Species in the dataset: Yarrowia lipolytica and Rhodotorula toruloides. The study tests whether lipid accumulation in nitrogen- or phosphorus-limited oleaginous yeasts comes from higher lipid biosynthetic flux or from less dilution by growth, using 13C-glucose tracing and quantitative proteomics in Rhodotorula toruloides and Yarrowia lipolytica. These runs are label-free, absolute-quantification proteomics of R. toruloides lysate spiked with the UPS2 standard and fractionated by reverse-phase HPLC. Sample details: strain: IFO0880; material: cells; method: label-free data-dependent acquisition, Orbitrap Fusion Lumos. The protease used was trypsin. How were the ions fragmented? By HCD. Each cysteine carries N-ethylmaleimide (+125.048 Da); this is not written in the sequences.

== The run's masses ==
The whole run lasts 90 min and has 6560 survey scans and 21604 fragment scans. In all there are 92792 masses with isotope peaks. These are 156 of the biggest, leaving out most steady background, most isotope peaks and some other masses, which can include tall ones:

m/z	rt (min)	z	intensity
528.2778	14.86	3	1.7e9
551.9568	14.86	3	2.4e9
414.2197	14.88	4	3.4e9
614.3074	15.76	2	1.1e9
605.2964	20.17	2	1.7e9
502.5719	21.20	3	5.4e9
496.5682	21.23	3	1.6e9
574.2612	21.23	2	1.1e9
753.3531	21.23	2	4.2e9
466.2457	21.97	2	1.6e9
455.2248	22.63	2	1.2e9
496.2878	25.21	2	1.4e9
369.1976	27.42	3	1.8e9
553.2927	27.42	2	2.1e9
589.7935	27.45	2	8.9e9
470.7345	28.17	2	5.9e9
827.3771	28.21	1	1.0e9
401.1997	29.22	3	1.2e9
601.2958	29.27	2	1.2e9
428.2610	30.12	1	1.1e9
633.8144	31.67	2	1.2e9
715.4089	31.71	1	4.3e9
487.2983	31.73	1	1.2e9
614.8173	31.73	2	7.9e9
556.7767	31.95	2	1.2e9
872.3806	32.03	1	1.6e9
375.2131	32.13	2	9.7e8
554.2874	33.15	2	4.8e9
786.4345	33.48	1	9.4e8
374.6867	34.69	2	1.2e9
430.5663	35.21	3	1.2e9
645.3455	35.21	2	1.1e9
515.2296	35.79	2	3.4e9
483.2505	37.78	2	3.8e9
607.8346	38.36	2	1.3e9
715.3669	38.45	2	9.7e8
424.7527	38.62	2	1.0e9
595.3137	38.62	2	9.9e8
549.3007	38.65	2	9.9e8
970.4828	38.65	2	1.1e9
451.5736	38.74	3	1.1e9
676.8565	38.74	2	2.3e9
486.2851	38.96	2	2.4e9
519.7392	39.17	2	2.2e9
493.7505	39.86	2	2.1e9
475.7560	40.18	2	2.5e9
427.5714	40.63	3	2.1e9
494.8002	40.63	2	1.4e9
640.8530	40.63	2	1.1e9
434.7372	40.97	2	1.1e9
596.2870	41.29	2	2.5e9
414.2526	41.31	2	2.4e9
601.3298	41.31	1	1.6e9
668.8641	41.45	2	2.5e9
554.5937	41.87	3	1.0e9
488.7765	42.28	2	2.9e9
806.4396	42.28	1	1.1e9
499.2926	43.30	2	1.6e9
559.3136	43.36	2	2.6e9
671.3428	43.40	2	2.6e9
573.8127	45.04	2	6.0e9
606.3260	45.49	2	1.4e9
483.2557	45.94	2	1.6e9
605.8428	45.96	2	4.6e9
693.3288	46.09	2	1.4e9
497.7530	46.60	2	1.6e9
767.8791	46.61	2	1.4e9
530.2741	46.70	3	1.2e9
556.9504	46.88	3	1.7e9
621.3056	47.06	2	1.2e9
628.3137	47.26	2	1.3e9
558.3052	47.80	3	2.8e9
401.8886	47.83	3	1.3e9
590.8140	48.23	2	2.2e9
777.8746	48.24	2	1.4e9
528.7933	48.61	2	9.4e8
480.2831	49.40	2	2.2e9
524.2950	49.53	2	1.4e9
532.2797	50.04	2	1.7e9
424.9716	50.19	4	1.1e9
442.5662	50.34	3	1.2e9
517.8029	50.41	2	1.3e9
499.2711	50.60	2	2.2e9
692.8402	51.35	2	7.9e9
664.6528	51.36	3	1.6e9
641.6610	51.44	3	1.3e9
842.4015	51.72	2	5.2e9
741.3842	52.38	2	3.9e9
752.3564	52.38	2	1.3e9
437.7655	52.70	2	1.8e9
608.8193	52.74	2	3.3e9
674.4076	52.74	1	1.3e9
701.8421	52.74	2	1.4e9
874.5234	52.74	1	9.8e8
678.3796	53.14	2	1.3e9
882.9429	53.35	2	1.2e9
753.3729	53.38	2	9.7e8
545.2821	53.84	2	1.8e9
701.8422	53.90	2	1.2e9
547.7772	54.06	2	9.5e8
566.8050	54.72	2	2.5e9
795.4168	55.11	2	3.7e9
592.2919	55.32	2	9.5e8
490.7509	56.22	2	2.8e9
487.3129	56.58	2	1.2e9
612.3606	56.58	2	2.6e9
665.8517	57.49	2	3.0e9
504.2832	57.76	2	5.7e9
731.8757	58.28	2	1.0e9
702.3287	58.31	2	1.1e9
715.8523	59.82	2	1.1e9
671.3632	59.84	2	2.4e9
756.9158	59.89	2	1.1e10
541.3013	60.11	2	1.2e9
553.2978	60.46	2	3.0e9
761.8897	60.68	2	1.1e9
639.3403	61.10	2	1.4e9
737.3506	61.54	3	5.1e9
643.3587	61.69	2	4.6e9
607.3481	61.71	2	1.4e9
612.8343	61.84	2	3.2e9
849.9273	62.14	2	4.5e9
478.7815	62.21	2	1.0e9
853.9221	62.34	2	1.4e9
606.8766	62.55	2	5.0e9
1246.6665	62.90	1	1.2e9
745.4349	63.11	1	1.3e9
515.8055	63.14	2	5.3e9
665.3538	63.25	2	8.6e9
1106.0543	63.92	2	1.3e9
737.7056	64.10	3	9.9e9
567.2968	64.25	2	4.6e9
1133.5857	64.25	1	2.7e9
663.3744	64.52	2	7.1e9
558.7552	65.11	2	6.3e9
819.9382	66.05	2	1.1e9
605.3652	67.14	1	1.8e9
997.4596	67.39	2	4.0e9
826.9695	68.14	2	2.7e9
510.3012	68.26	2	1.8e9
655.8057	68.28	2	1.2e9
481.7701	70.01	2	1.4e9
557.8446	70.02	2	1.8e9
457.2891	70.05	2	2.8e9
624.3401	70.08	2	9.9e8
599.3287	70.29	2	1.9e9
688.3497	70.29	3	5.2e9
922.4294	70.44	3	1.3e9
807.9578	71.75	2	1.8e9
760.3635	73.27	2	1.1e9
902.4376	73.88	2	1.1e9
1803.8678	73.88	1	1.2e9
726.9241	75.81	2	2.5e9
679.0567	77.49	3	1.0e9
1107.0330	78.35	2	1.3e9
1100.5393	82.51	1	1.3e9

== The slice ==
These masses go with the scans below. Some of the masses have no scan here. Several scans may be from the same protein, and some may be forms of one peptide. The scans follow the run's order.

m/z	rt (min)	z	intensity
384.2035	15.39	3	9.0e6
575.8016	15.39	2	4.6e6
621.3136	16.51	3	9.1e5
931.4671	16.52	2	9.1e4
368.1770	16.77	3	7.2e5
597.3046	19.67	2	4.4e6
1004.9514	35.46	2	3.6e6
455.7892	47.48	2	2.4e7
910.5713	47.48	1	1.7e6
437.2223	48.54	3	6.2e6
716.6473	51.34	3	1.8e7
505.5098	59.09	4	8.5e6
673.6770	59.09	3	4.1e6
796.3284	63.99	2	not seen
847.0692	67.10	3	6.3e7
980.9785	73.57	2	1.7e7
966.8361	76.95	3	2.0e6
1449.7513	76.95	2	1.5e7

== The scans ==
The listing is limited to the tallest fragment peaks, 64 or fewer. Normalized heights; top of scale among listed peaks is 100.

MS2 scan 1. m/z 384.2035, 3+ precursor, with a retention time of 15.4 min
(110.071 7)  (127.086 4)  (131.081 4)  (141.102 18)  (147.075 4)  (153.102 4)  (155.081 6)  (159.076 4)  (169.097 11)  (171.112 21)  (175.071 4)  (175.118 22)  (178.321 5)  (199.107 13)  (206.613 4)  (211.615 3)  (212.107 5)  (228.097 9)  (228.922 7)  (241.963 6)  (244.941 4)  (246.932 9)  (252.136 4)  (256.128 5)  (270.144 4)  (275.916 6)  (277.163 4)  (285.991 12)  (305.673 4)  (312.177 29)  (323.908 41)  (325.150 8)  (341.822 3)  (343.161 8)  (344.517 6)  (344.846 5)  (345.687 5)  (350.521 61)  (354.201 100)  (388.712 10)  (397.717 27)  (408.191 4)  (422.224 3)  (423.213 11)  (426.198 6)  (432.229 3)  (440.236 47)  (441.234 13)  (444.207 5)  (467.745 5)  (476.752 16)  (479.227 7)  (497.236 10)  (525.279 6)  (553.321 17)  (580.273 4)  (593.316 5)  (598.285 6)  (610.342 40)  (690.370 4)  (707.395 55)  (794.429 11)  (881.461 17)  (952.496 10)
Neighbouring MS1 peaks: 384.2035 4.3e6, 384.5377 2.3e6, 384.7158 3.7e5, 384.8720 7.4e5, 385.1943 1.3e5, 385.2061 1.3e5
Top candidate: TPASSPGLQHR (prob. 0.99)
Protein: BY PROTMAP: gi|472584938|gb|EMS22513.1| zinc finger, CCCH-type protein, cps3 [Rhodosporidium toruloides NP11] gi|647400927|emb|CDR46782.1| RHTO0S13e01706g1_1 [Rhodosporidium toruloides] (FGENESH: predicted gene_16.128, A0A0K3CVA6)
Fragment assignments:
- H immonium, 110.071
- internal PG-CO, 127.086
- internal AS-CO, 131.081
- internal PA-CO, 141.102
- internal SS-CO, 147.075
- internal PG, 155.081
- internal AS, 159.076
- internal PA, 169.097
- a2, 171.112
- internal SS, 175.071
- y1, 175.118
- b2, 199.107
- y3-NH3^2, 212.107
- b3-H2O, 252.136
- internal PAS, 256.128
- b3, 270.144
- y4^2, 277.163
- y5^2, 305.673
- y2, 312.177
- internal PASS, 343.161
- y6-NH3^2, 345.687
- y10^3, 350.521
- y6^2, 354.201
- y7-H2O^2, 388.712
- y7^2, 397.717
- y3-H2O, 422.224
- y3-NH3, 423.213
- b5-H2O, 426.198
- y8-H2O^2, 432.229
- y3, 440.236
- y8^2, 441.234
- b5, 444.207
- y9-H2O^2, 467.745
- y9^2, 476.752
- internal PASSPG, 497.236
- y10^2, 525.279
- y4, 553.321
- b7-H2O, 580.273
- y5-NH3, 593.316
- b7, 598.285
- y5, 610.342
- y6-NH3, 690.370
- y6, 707.395
- y7, 794.429
- y8, 881.461
- y9, 952.496

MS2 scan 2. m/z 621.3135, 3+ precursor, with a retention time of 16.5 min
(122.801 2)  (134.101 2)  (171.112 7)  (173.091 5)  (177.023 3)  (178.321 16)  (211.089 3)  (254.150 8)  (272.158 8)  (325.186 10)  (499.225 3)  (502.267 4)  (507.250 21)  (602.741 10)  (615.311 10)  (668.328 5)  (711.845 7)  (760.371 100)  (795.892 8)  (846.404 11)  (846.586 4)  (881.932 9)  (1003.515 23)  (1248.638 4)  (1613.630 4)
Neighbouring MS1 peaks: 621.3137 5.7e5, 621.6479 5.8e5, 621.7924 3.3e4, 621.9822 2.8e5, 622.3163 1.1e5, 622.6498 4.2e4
Top candidate: VATAPSSSSAPSSASSSPRK (prob. 0.90)
Protein: BY PROTMAP: gi|472585758|gb|EMS23309.1| Ras-like guanine nucleotide exchange factor [Rhodosporidium toruloides NP11] gi|647400555|emb|CDR46122.1| RHTO0S12e00694g1_1 [Rhodosporidium toruloides] (FGENESH: predicted gene_14.243, A0A0K3CQ78)
Fragment assignments:
- b2, 171.112
- internal AT, 173.091
- b3-H2O, 254.150
- b3, 272.158
- b4-H2O, 325.186
- y10^2, 502.267
- p-H2O^3, 615.311
- y14^2, 668.328
- y15^2, 711.845
- y16^2, 760.371
- y17^2, 795.892
- y18^2, 846.404
- y19^2, 881.932
- y10, 1003.515
- y13, 1248.638

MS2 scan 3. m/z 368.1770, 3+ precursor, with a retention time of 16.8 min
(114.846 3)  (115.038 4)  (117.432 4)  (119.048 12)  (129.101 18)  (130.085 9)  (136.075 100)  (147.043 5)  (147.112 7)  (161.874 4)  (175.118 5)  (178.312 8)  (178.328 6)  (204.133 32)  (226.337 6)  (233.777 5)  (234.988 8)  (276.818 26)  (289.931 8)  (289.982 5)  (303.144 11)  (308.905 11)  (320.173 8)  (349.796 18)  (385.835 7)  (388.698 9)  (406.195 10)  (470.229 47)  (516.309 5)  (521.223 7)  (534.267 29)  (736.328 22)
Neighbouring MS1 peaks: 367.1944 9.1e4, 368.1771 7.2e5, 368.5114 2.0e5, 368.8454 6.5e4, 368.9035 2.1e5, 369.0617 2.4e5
Top candidate: YYRVDSDGK (prob. 0.95)
Protein: BY PROTMAP: gi|472583611|gb|EMS21244.1| small subunit ribosomal protein S27Ae [Rhodosporidium toruloides NP11] gi|647396970|emb|CDR39730.1| RHTO0S04e08350g1_1 [Rhodosporidium toruloides] (FGENESH: predicted gene_1.339, A0A0K3C6J0)
Fragment assignments:
- y1-H2O, 129.101
- y1-NH3, 130.085
- Y immonium, 136.075
- y1, 147.112
- y2, 204.133
- internal YR, 320.173
- y7^2, 388.698
- y4, 406.195
- y8^2, 470.229
- y5, 521.223
- internal YRVD, 534.267

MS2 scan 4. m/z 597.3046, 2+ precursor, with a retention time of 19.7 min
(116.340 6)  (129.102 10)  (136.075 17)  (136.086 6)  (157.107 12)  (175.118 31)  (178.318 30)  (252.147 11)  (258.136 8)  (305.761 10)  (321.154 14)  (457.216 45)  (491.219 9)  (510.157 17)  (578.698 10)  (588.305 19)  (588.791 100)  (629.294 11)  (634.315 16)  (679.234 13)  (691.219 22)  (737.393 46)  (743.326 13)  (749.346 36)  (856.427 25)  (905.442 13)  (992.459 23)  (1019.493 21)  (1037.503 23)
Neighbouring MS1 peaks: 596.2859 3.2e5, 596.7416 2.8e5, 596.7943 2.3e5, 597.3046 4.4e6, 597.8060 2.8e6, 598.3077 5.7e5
Top candidate: RGQDAQSLYR (prob. 0.80) or another sequence or form (prob. 0.20)
Protein: BY PROTMAP: gi|472585758|gb|EMS23309.1| Ras-like guanine nucleotide exchange factor [Rhodosporidium toruloides NP11] gi|647400555|emb|CDR46122.1| RHTO0S12e00694g1_1 [Rhodosporidium toruloides] (FGENESH: predicted gene_14.243, A0A0K3CQ78), if the peptide is right
Fragment assignments:
- Y immonium, 136.075
- y1-H2O, 157.107
- y1, 175.118
- y2-NH3, 321.154
- b4, 457.216
- p-H2O^2, 588.305
- p-NH3^2, 588.791
- y6, 737.393
- b8, 856.427
- b9, 1019.493
- y9, 1037.503

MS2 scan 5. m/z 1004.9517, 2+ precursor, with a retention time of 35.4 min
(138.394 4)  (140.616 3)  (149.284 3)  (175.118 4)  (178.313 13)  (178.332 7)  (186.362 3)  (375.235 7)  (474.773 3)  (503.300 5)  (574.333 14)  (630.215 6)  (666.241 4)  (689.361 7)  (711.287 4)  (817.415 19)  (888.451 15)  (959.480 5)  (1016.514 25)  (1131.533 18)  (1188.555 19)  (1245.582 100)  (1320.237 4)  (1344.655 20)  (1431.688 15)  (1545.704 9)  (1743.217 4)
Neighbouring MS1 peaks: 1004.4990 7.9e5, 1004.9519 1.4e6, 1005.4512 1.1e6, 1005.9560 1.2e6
Top candidate: GMSSTNSVGGN[Deamidated]GAAGADAQSLR (prob. 0.99)
Protein: CDC24 calponin (FGENESH: predicted gene_13.107, A0A0K3CT66)
Fragment assignments:
- y1, 175.118
- y3, 375.235
- y4, 503.300
- y5, 574.333
- y6, 689.361
- y8, 817.415
- y9, 888.451
- y10, 959.480
- y11, 1016.514
- y12, 1131.533
- y13, 1188.555
- y14, 1245.582
- y15, 1344.655
- y16, 1431.688
- y17, 1545.704

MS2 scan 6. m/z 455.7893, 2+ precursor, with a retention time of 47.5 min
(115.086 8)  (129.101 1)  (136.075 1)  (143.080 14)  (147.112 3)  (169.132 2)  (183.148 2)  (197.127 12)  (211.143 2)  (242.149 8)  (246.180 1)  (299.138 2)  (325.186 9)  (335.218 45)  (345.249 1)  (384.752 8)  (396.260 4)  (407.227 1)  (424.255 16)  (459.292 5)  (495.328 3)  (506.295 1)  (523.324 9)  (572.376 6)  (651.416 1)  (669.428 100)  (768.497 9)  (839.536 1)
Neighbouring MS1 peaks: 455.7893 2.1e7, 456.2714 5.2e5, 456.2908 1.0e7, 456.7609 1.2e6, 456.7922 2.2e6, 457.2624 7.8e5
Top candidate: AAVPLNVVK (prob. 0.99)
Protein: FGENESH: predicted gene_7.283 protein (FGENESH: predicted gene_7.283, A0A0K3CHE9)
Fragment assignments:
- a2, 115.086
- y1-H2O, 129.101
- b2, 143.080
- y1, 147.112
- internal VP-CO, 169.132
- internal PL-CO, 183.148
- internal VP, 197.127
- internal PL, 211.143
- b3, 242.149
- y2, 246.180
- internal PLN, 325.186
- y6^2, 335.218
- y3, 345.249
- y7^2, 384.752
- internal VPLN, 424.255
- y4, 459.292
- internal PLNVV, 523.324
- y5, 572.376
- y6, 669.428
- y7, 768.497
- y8, 839.536

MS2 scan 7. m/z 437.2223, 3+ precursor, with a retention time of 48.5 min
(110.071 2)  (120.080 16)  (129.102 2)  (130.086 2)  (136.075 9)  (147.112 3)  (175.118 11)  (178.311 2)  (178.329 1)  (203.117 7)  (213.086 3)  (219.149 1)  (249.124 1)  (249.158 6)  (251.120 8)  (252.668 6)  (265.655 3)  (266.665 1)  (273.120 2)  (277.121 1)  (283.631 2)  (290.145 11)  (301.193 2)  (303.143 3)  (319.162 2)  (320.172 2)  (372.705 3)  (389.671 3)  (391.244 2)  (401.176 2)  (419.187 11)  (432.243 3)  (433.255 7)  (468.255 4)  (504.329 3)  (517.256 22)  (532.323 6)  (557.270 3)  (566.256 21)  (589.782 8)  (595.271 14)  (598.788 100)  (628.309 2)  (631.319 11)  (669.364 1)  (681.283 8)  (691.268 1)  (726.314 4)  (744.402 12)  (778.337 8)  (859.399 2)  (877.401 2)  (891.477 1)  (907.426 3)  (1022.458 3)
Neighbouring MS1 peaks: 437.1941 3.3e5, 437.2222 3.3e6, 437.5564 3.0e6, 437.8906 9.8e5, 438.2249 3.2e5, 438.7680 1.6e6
Top candidate: LYRVPDFEDR (prob. 0.99)
Protein: CDC24 calponin (FGENESH: predicted gene_13.107, A0A0K3CT66)
Fragment assignments:
- F immonium, 120.080
- Y immonium, 136.075
- y1, 175.118
- internal PD, 213.086
- a2, 249.158
- b4^2, 266.665
- y2-NH3, 273.120
- y4^2, 283.631
- y2, 290.145
- internal YR, 320.172
- b6^2, 372.705
- y6^2, 389.671
- y3-H2O, 401.176
- y3, 419.187
- b3, 433.255
- internal RVPD, 468.255
- a4, 504.329
- y8^2, 517.256
- b4, 532.323
- y4, 566.256
- y9-H2O^2, 589.782
- y9^2, 598.788
- y5, 681.283
- b6, 744.402
- y6, 778.337
- y7-H2O, 859.399
- y7, 877.401
- b7, 891.477

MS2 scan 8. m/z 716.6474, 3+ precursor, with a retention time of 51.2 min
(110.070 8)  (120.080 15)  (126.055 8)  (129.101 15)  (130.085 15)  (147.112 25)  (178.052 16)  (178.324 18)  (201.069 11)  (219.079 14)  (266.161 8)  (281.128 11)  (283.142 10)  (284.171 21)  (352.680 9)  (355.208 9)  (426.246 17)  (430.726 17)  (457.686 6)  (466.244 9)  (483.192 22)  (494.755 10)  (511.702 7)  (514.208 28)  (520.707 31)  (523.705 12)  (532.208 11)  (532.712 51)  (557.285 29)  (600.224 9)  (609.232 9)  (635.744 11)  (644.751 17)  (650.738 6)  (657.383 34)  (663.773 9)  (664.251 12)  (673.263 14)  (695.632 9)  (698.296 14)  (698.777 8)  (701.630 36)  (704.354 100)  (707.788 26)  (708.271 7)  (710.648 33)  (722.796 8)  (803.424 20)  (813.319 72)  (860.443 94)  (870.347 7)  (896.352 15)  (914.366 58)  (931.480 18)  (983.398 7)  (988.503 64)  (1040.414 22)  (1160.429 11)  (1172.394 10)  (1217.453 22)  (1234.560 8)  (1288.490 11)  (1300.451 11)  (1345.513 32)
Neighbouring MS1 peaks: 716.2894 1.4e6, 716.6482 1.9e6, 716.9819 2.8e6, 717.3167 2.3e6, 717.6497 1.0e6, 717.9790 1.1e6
Top candidate: RECP[Oxidation]SDTCGAGVFMAAHK selected as M+2 (prob. 0.99)
Protein: BY PROTMAP: gi|472583611|gb|EMS21244.1| small subunit ribosomal protein S27Ae [Rhodosporidium toruloides NP11] gi|647396970|emb|CDR39730.1| RHTO0S04e08350g1_1 [Rhodosporidium toruloides] (FGENESH: predicted gene_1.339, A0A0K3C6J0)
Fragment assignments:
- H immonium, 110.070
- F immonium, 120.080
- y1-H2O, 129.101
- y1-NH3, 130.085
- y1, 147.112
- y2-H2O, 266.161
- y2, 284.171
- y6^2, 352.680
- y3, 355.208
- y4, 426.246
- y8^2, 430.726
- y9^2, 466.244
- y10^2, 494.755
- b3, 514.208
- y5, 557.285
- y6, 704.354
- y7, 803.424
- y8, 860.443
- b15^2, 896.352
- y9, 931.480
- y10, 988.503

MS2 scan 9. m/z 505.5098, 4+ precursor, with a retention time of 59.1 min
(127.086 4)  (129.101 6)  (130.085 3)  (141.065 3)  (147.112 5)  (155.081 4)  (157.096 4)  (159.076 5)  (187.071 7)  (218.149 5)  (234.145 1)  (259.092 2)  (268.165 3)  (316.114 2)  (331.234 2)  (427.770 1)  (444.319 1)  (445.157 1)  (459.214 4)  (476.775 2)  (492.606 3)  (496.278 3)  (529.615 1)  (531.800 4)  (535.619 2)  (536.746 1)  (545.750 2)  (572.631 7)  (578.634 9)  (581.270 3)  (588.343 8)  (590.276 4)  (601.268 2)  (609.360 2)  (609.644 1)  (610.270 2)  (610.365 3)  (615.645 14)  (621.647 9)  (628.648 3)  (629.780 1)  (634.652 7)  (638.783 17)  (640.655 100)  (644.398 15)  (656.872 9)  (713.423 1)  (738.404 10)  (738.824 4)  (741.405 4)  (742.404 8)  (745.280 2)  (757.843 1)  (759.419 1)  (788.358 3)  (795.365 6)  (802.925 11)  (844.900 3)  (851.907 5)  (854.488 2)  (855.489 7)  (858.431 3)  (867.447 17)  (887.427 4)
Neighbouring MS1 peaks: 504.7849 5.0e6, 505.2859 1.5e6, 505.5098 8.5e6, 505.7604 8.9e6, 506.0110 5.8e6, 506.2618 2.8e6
Top candidate: VGEEEYHIFRDAEIIAK (prob. 0.99)
Protein: BY PROTMAP: gi|472586385|gb|EMS23913.1| chaperonin GroES [Rhodosporidium toruloides NP11] gi|647397527|emb|CDR40605.1| RHTO0S05e05402g1_1 [Rhodosporidium toruloides] (FGENESH: predicted gene_12.80, A0A0K3CK32)
Fragment assignments:
- a2, 129.101
- y1-NH3, 130.085
- y1, 147.112
- b2, 157.096
- internal GE-CO, 159.076
- internal GE, 187.071
- y2, 218.149
- internal EE, 259.092
- internal GEE, 316.114
- y3, 331.234
- y4, 444.319
- internal GEEE, 445.157
- b11^3, 459.214
- y12^3, 492.606
- y9^2, 531.800
- y13^3, 535.619
- y14^3, 578.634
- y10^2, 588.343
- y15^3, 621.647
- y16^3, 640.655
- y6, 644.398
- y11^2, 656.872
- y12^2, 738.404
- y7-NH3, 742.404
- y7, 759.419
- b13^2, 788.358
- y13^2, 802.925
- b14^2, 844.900
- y14^2, 867.447

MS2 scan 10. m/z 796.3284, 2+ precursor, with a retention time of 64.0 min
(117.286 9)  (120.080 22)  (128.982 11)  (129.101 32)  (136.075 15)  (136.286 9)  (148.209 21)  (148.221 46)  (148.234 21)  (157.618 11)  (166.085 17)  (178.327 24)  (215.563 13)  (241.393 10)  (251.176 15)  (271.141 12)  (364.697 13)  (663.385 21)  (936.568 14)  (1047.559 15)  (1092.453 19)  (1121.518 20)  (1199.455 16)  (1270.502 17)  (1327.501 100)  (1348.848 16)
Top candidate: RECPSDTCGAGVF (prob. 0.75) or another sequence or form (prob. 0.25)
Protein: BY PROTMAP: gi|472583611|gb|EMS21244.1| small subunit ribosomal protein S27Ae [Rhodosporidium toruloides NP11] gi|647396970|emb|CDR39730.1| RHTO0S04e08350g1_1 [Rhodosporidium toruloides] (FGENESH: predicted gene_1.339, A0A0K3C6J0), if the peptide is right
Fragment assignments:
- F immonium, 120.080
- y1, 166.085
- b9, 1199.455
- b10, 1270.502
- b11, 1327.501

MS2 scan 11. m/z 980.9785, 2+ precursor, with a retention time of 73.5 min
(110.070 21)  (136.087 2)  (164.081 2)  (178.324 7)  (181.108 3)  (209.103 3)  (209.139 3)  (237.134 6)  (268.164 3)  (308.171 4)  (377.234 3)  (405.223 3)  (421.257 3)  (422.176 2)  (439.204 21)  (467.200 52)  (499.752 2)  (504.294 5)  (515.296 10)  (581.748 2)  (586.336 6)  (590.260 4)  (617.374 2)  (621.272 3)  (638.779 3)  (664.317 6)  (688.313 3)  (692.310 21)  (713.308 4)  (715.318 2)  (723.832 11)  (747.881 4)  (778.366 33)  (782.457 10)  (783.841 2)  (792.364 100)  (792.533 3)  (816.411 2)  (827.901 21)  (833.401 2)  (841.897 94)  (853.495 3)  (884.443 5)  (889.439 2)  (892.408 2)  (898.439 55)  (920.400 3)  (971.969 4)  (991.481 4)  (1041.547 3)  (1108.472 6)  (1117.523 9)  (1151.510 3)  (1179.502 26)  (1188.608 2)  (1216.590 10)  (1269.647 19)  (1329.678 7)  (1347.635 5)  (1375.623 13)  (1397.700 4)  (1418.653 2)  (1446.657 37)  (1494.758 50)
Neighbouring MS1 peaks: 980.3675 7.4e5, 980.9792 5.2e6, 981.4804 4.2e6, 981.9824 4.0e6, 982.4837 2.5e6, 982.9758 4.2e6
Top candidate: none found

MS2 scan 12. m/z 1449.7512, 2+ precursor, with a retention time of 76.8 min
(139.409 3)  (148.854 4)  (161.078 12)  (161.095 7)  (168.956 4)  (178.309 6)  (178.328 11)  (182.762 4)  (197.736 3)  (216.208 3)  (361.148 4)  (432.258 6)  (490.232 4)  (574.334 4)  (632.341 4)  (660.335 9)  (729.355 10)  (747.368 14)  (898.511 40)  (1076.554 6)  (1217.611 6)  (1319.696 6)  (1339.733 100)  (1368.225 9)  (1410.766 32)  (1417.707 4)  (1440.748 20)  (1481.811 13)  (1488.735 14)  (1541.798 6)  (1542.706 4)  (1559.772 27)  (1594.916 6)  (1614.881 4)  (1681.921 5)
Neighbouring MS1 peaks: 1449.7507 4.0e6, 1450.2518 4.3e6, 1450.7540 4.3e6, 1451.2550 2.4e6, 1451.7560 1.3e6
Top candidate: YPQTGLSPSTNASLAAPGSSLPGGLAAGLSR (prob. 0.90)
Protein: BY PROTMAP: gi|472584938|gb|EMS22513.1| zinc finger, CCCH-type protein, cps3 [Rhodosporidium toruloides NP11] gi|647400927|emb|CDR46782.1| RHTO0S13e01706g1_1 [Rhodosporidium toruloides] (FGENESH: predicted gene_16.128, A0A0K3CVA6)
Fragment assignments:
- y4, 432.258
- b4, 490.232
- y6, 574.334
- a6, 632.341
- b6, 660.335
- b7-H2O, 729.355
- b7, 747.368
- y10, 898.511
- y29^2, 1319.696
- y15, 1339.733
- y30^2, 1368.225
- y16, 1410.766
- b14, 1417.707
- p-H2O^2, 1440.748
- y17, 1481.811
- b15, 1488.735
- b16, 1559.772
- y19, 1681.921

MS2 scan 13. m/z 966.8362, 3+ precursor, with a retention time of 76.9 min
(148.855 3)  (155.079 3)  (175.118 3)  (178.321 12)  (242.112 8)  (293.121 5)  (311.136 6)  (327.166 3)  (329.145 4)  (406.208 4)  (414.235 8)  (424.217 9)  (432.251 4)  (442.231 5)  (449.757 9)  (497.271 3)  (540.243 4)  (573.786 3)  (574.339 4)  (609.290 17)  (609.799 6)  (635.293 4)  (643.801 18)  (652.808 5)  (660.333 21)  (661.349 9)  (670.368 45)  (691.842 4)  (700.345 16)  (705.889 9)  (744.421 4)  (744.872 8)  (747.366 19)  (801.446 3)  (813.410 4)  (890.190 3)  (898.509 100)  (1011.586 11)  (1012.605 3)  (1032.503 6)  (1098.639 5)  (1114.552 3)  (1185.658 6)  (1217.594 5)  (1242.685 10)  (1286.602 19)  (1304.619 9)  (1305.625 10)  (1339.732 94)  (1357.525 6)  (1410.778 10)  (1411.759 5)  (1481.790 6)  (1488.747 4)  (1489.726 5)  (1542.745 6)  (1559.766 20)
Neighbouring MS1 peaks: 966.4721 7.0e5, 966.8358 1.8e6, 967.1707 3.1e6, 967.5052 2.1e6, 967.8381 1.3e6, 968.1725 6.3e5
Same neutral mass as scan 12, in a different charge state and at about the same time. Recurring here: scan 12's b15, b16, y4, y6, y10, y15, y16 and y17.
Top candidate: YPQTGLSPSTNASLAAPGSSLPGGLAAGLSR (prob. 0.95)
Protein: BY PROTMAP: gi|472584938|gb|EMS22513.1| zinc finger, CCCH-type protein, cps3 [Rhodosporidium toruloides NP11] gi|647400927|emb|CDR46782.1| RHTO0S13e01706g1_1 [Rhodosporidium toruloides] (FGENESH: predicted gene_16.128, A0A0K3CVA6)
Fragment assignments:
- y1, 175.118
- internal PGS, 242.112
- internal PQT, 327.166
- internal PGSS, 329.145
- y4, 432.251
- internal PGSSL, 442.231
- y10^2, 449.757
- internal PQTGL, 497.271
- y6, 574.339
- b6, 660.333
- y15^2, 670.368
- y16^2, 705.889
- b7, 747.366
- y9, 801.446
- y10, 898.509
- y11, 1011.586
- b10, 1032.503
- y12, 1098.639
- y13, 1185.658
- b12, 1217.594
- y14, 1242.685
- b13-H2O, 1286.602
- b13, 1304.619
- b13 M+1, 1305.625
- y15, 1339.732
- y16, 1410.778
- y17, 1481.790
- b15, 1488.747
- b16-NH3, 1542.745
- b16, 1559.766

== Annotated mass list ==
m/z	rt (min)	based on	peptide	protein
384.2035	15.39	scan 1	TPASSPGLQHR	BY PROTMAP: gi|472584938|gb|EMS22513.1| zinc finger, CCCH-type protein, cps3 [Rhodosporidium toruloides NP11] gi|647400927|emb|CDR46782.1| RHTO0S13e01706g1_1 [Rhodosporidium toruloides] (A0A0K3CVA6)
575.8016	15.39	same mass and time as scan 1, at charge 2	TPASSPGLQHR	BY PROTMAP: gi|472584938|gb|EMS22513.1| zinc finger, CCCH-type protein, cps3 [Rhodosporidium toruloides NP11] gi|647400927|emb|CDR46782.1| RHTO0S13e01706g1_1 [Rhodosporidium toruloides] (A0A0K3CVA6)
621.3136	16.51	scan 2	VATAPSSSSAPSSASSSPRK	BY PROTMAP: gi|472585758|gb|EMS23309.1| Ras-like guanine nucleotide exchange factor [Rhodosporidium toruloides NP11] gi|647400555|emb|CDR46122.1| RHTO0S12e00694g1_1 [Rhodosporidium toruloides] (A0A0K3CQ78)
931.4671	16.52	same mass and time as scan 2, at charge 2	VATAPSSSSAPSSASSSPRK	BY PROTMAP: gi|472585758|gb|EMS23309.1| Ras-like guanine nucleotide exchange factor [Rhodosporidium toruloides NP11] gi|647400555|emb|CDR46122.1| RHTO0S12e00694g1_1 [Rhodosporidium toruloides] (A0A0K3CQ78)
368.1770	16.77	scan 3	YYRVDSDGK	BY PROTMAP: gi|472583611|gb|EMS21244.1| small subunit ribosomal protein S27Ae [Rhodosporidium toruloides NP11] gi|647396970|emb|CDR39730.1| RHTO0S04e08350g1_1 [Rhodosporidium toruloides] (A0A0K3C6J0)
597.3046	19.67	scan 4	RGQDAQSLYR (uncertain)	BY PROTMAP: gi|472585758|gb|EMS23309.1| Ras-like guanine nucleotide exchange factor [Rhodosporidium toruloides NP11] gi|647400555|emb|CDR46122.1| RHTO0S12e00694g1_1 [Rhodosporidium toruloides] (A0A0K3CQ78), if the peptide is right
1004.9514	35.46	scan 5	GMSSTNSVGGN[Deamidated]GAAGADAQSLR	CDC24 calponin (A0A0K3CT66)
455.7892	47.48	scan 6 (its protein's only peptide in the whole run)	AAVPLNVVK	FGENESH: predicted gene_7.283 protein (A0A0K3CHE9) (rests on one peptide)
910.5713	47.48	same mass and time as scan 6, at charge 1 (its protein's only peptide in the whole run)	AAVPLNVVK	FGENESH: predicted gene_7.283 protein (A0A0K3CHE9) (rests on one peptide)
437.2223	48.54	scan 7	LYRVPDFEDR	CDC24 calponin (A0A0K3CT66)
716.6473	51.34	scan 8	RECP[Oxidation]SDTCGAGVFMAAHK selected as M+2	BY PROTMAP: gi|472583611|gb|EMS21244.1| small subunit ribosomal protein S27Ae [Rhodosporidium toruloides NP11] gi|647396970|emb|CDR39730.1| RHTO0S04e08350g1_1 [Rhodosporidium toruloides] (A0A0K3C6J0)
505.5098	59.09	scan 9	VGEEEYHIFRDAEIIAK	BY PROTMAP: gi|472586385|gb|EMS23913.1| chaperonin GroES [Rhodosporidium toruloides NP11] gi|647397527|emb|CDR40605.1| RHTO0S05e05402g1_1 [Rhodosporidium toruloides] (A0A0K3CK32)
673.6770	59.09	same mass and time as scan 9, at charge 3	VGEEEYHIFRDAEIIAK	BY PROTMAP: gi|472586385|gb|EMS23913.1| chaperonin GroES [Rhodosporidium toruloides NP11] gi|647397527|emb|CDR40605.1| RHTO0S05e05402g1_1 [Rhodosporidium toruloides] (A0A0K3CK32)
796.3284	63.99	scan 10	RECPSDTCGAGVF (uncertain)	BY PROTMAP: gi|472583611|gb|EMS21244.1| small subunit ribosomal protein S27Ae [Rhodosporidium toruloides NP11] gi|647396970|emb|CDR39730.1| RHTO0S04e08350g1_1 [Rhodosporidium toruloides] (A0A0K3C6J0), if the peptide is right
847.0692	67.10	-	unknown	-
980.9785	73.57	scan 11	unknown	-
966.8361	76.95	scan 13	YPQTGLSPSTNASLAAPGSSLPGGLAAGLSR	BY PROTMAP: gi|472584938|gb|EMS22513.1| zinc finger, CCCH-type protein, cps3 [Rhodosporidium toruloides NP11] gi|647400927|emb|CDR46782.1| RHTO0S13e01706g1_1 [Rhodosporidium toruloides] (A0A0K3CVA6)
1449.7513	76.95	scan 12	YPQTGLSPSTNASLAAPGSSLPGGLAAGLSR	BY PROTMAP: gi|472584938|gb|EMS22513.1| zinc finger, CCCH-type protein, cps3 [Rhodosporidium toruloides NP11] gi|647400927|emb|CDR46782.1| RHTO0S13e01706g1_1 [Rhodosporidium toruloides] (A0A0K3CVA6)

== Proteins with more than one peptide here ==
- Scans 1, 12 and 13: 2 peptides of BY PROTMAP: gi|472584938|gb|EMS22513.1| zinc finger, CCCH-type protein, cps3 [Rhodosporidium toruloides NP11] gi|647400927|emb|CDR46782.1| RHTO0S13e01706g1_1 [Rhodosporidium toruloides] (FGENESH: predicted gene_16.128, A0A0K3CVA6). These scans cover residues 186-196 and 578-608 of its 749 residues.
- Scans 3 and 8: 2 peptides of BY PROTMAP: gi|472583611|gb|EMS21244.1| small subunit ribosomal protein S27Ae [Rhodosporidium toruloides NP11] gi|647396970|emb|CDR39730.1| RHTO0S04e08350g1_1 [Rhodosporidium toruloides] (FGENESH: predicted gene_1.339, A0A0K3C6J0). These scans cover residues 106-114 and 120-137 of its 153 residues. Scan 10 may belong here too.
- Scans 5 and 7: 2 peptides of CDC24 calponin (FGENESH: predicted gene_13.107, A0A0K3CT66). These scans cover residues 126-135 and 799-820 of its 1099 residues.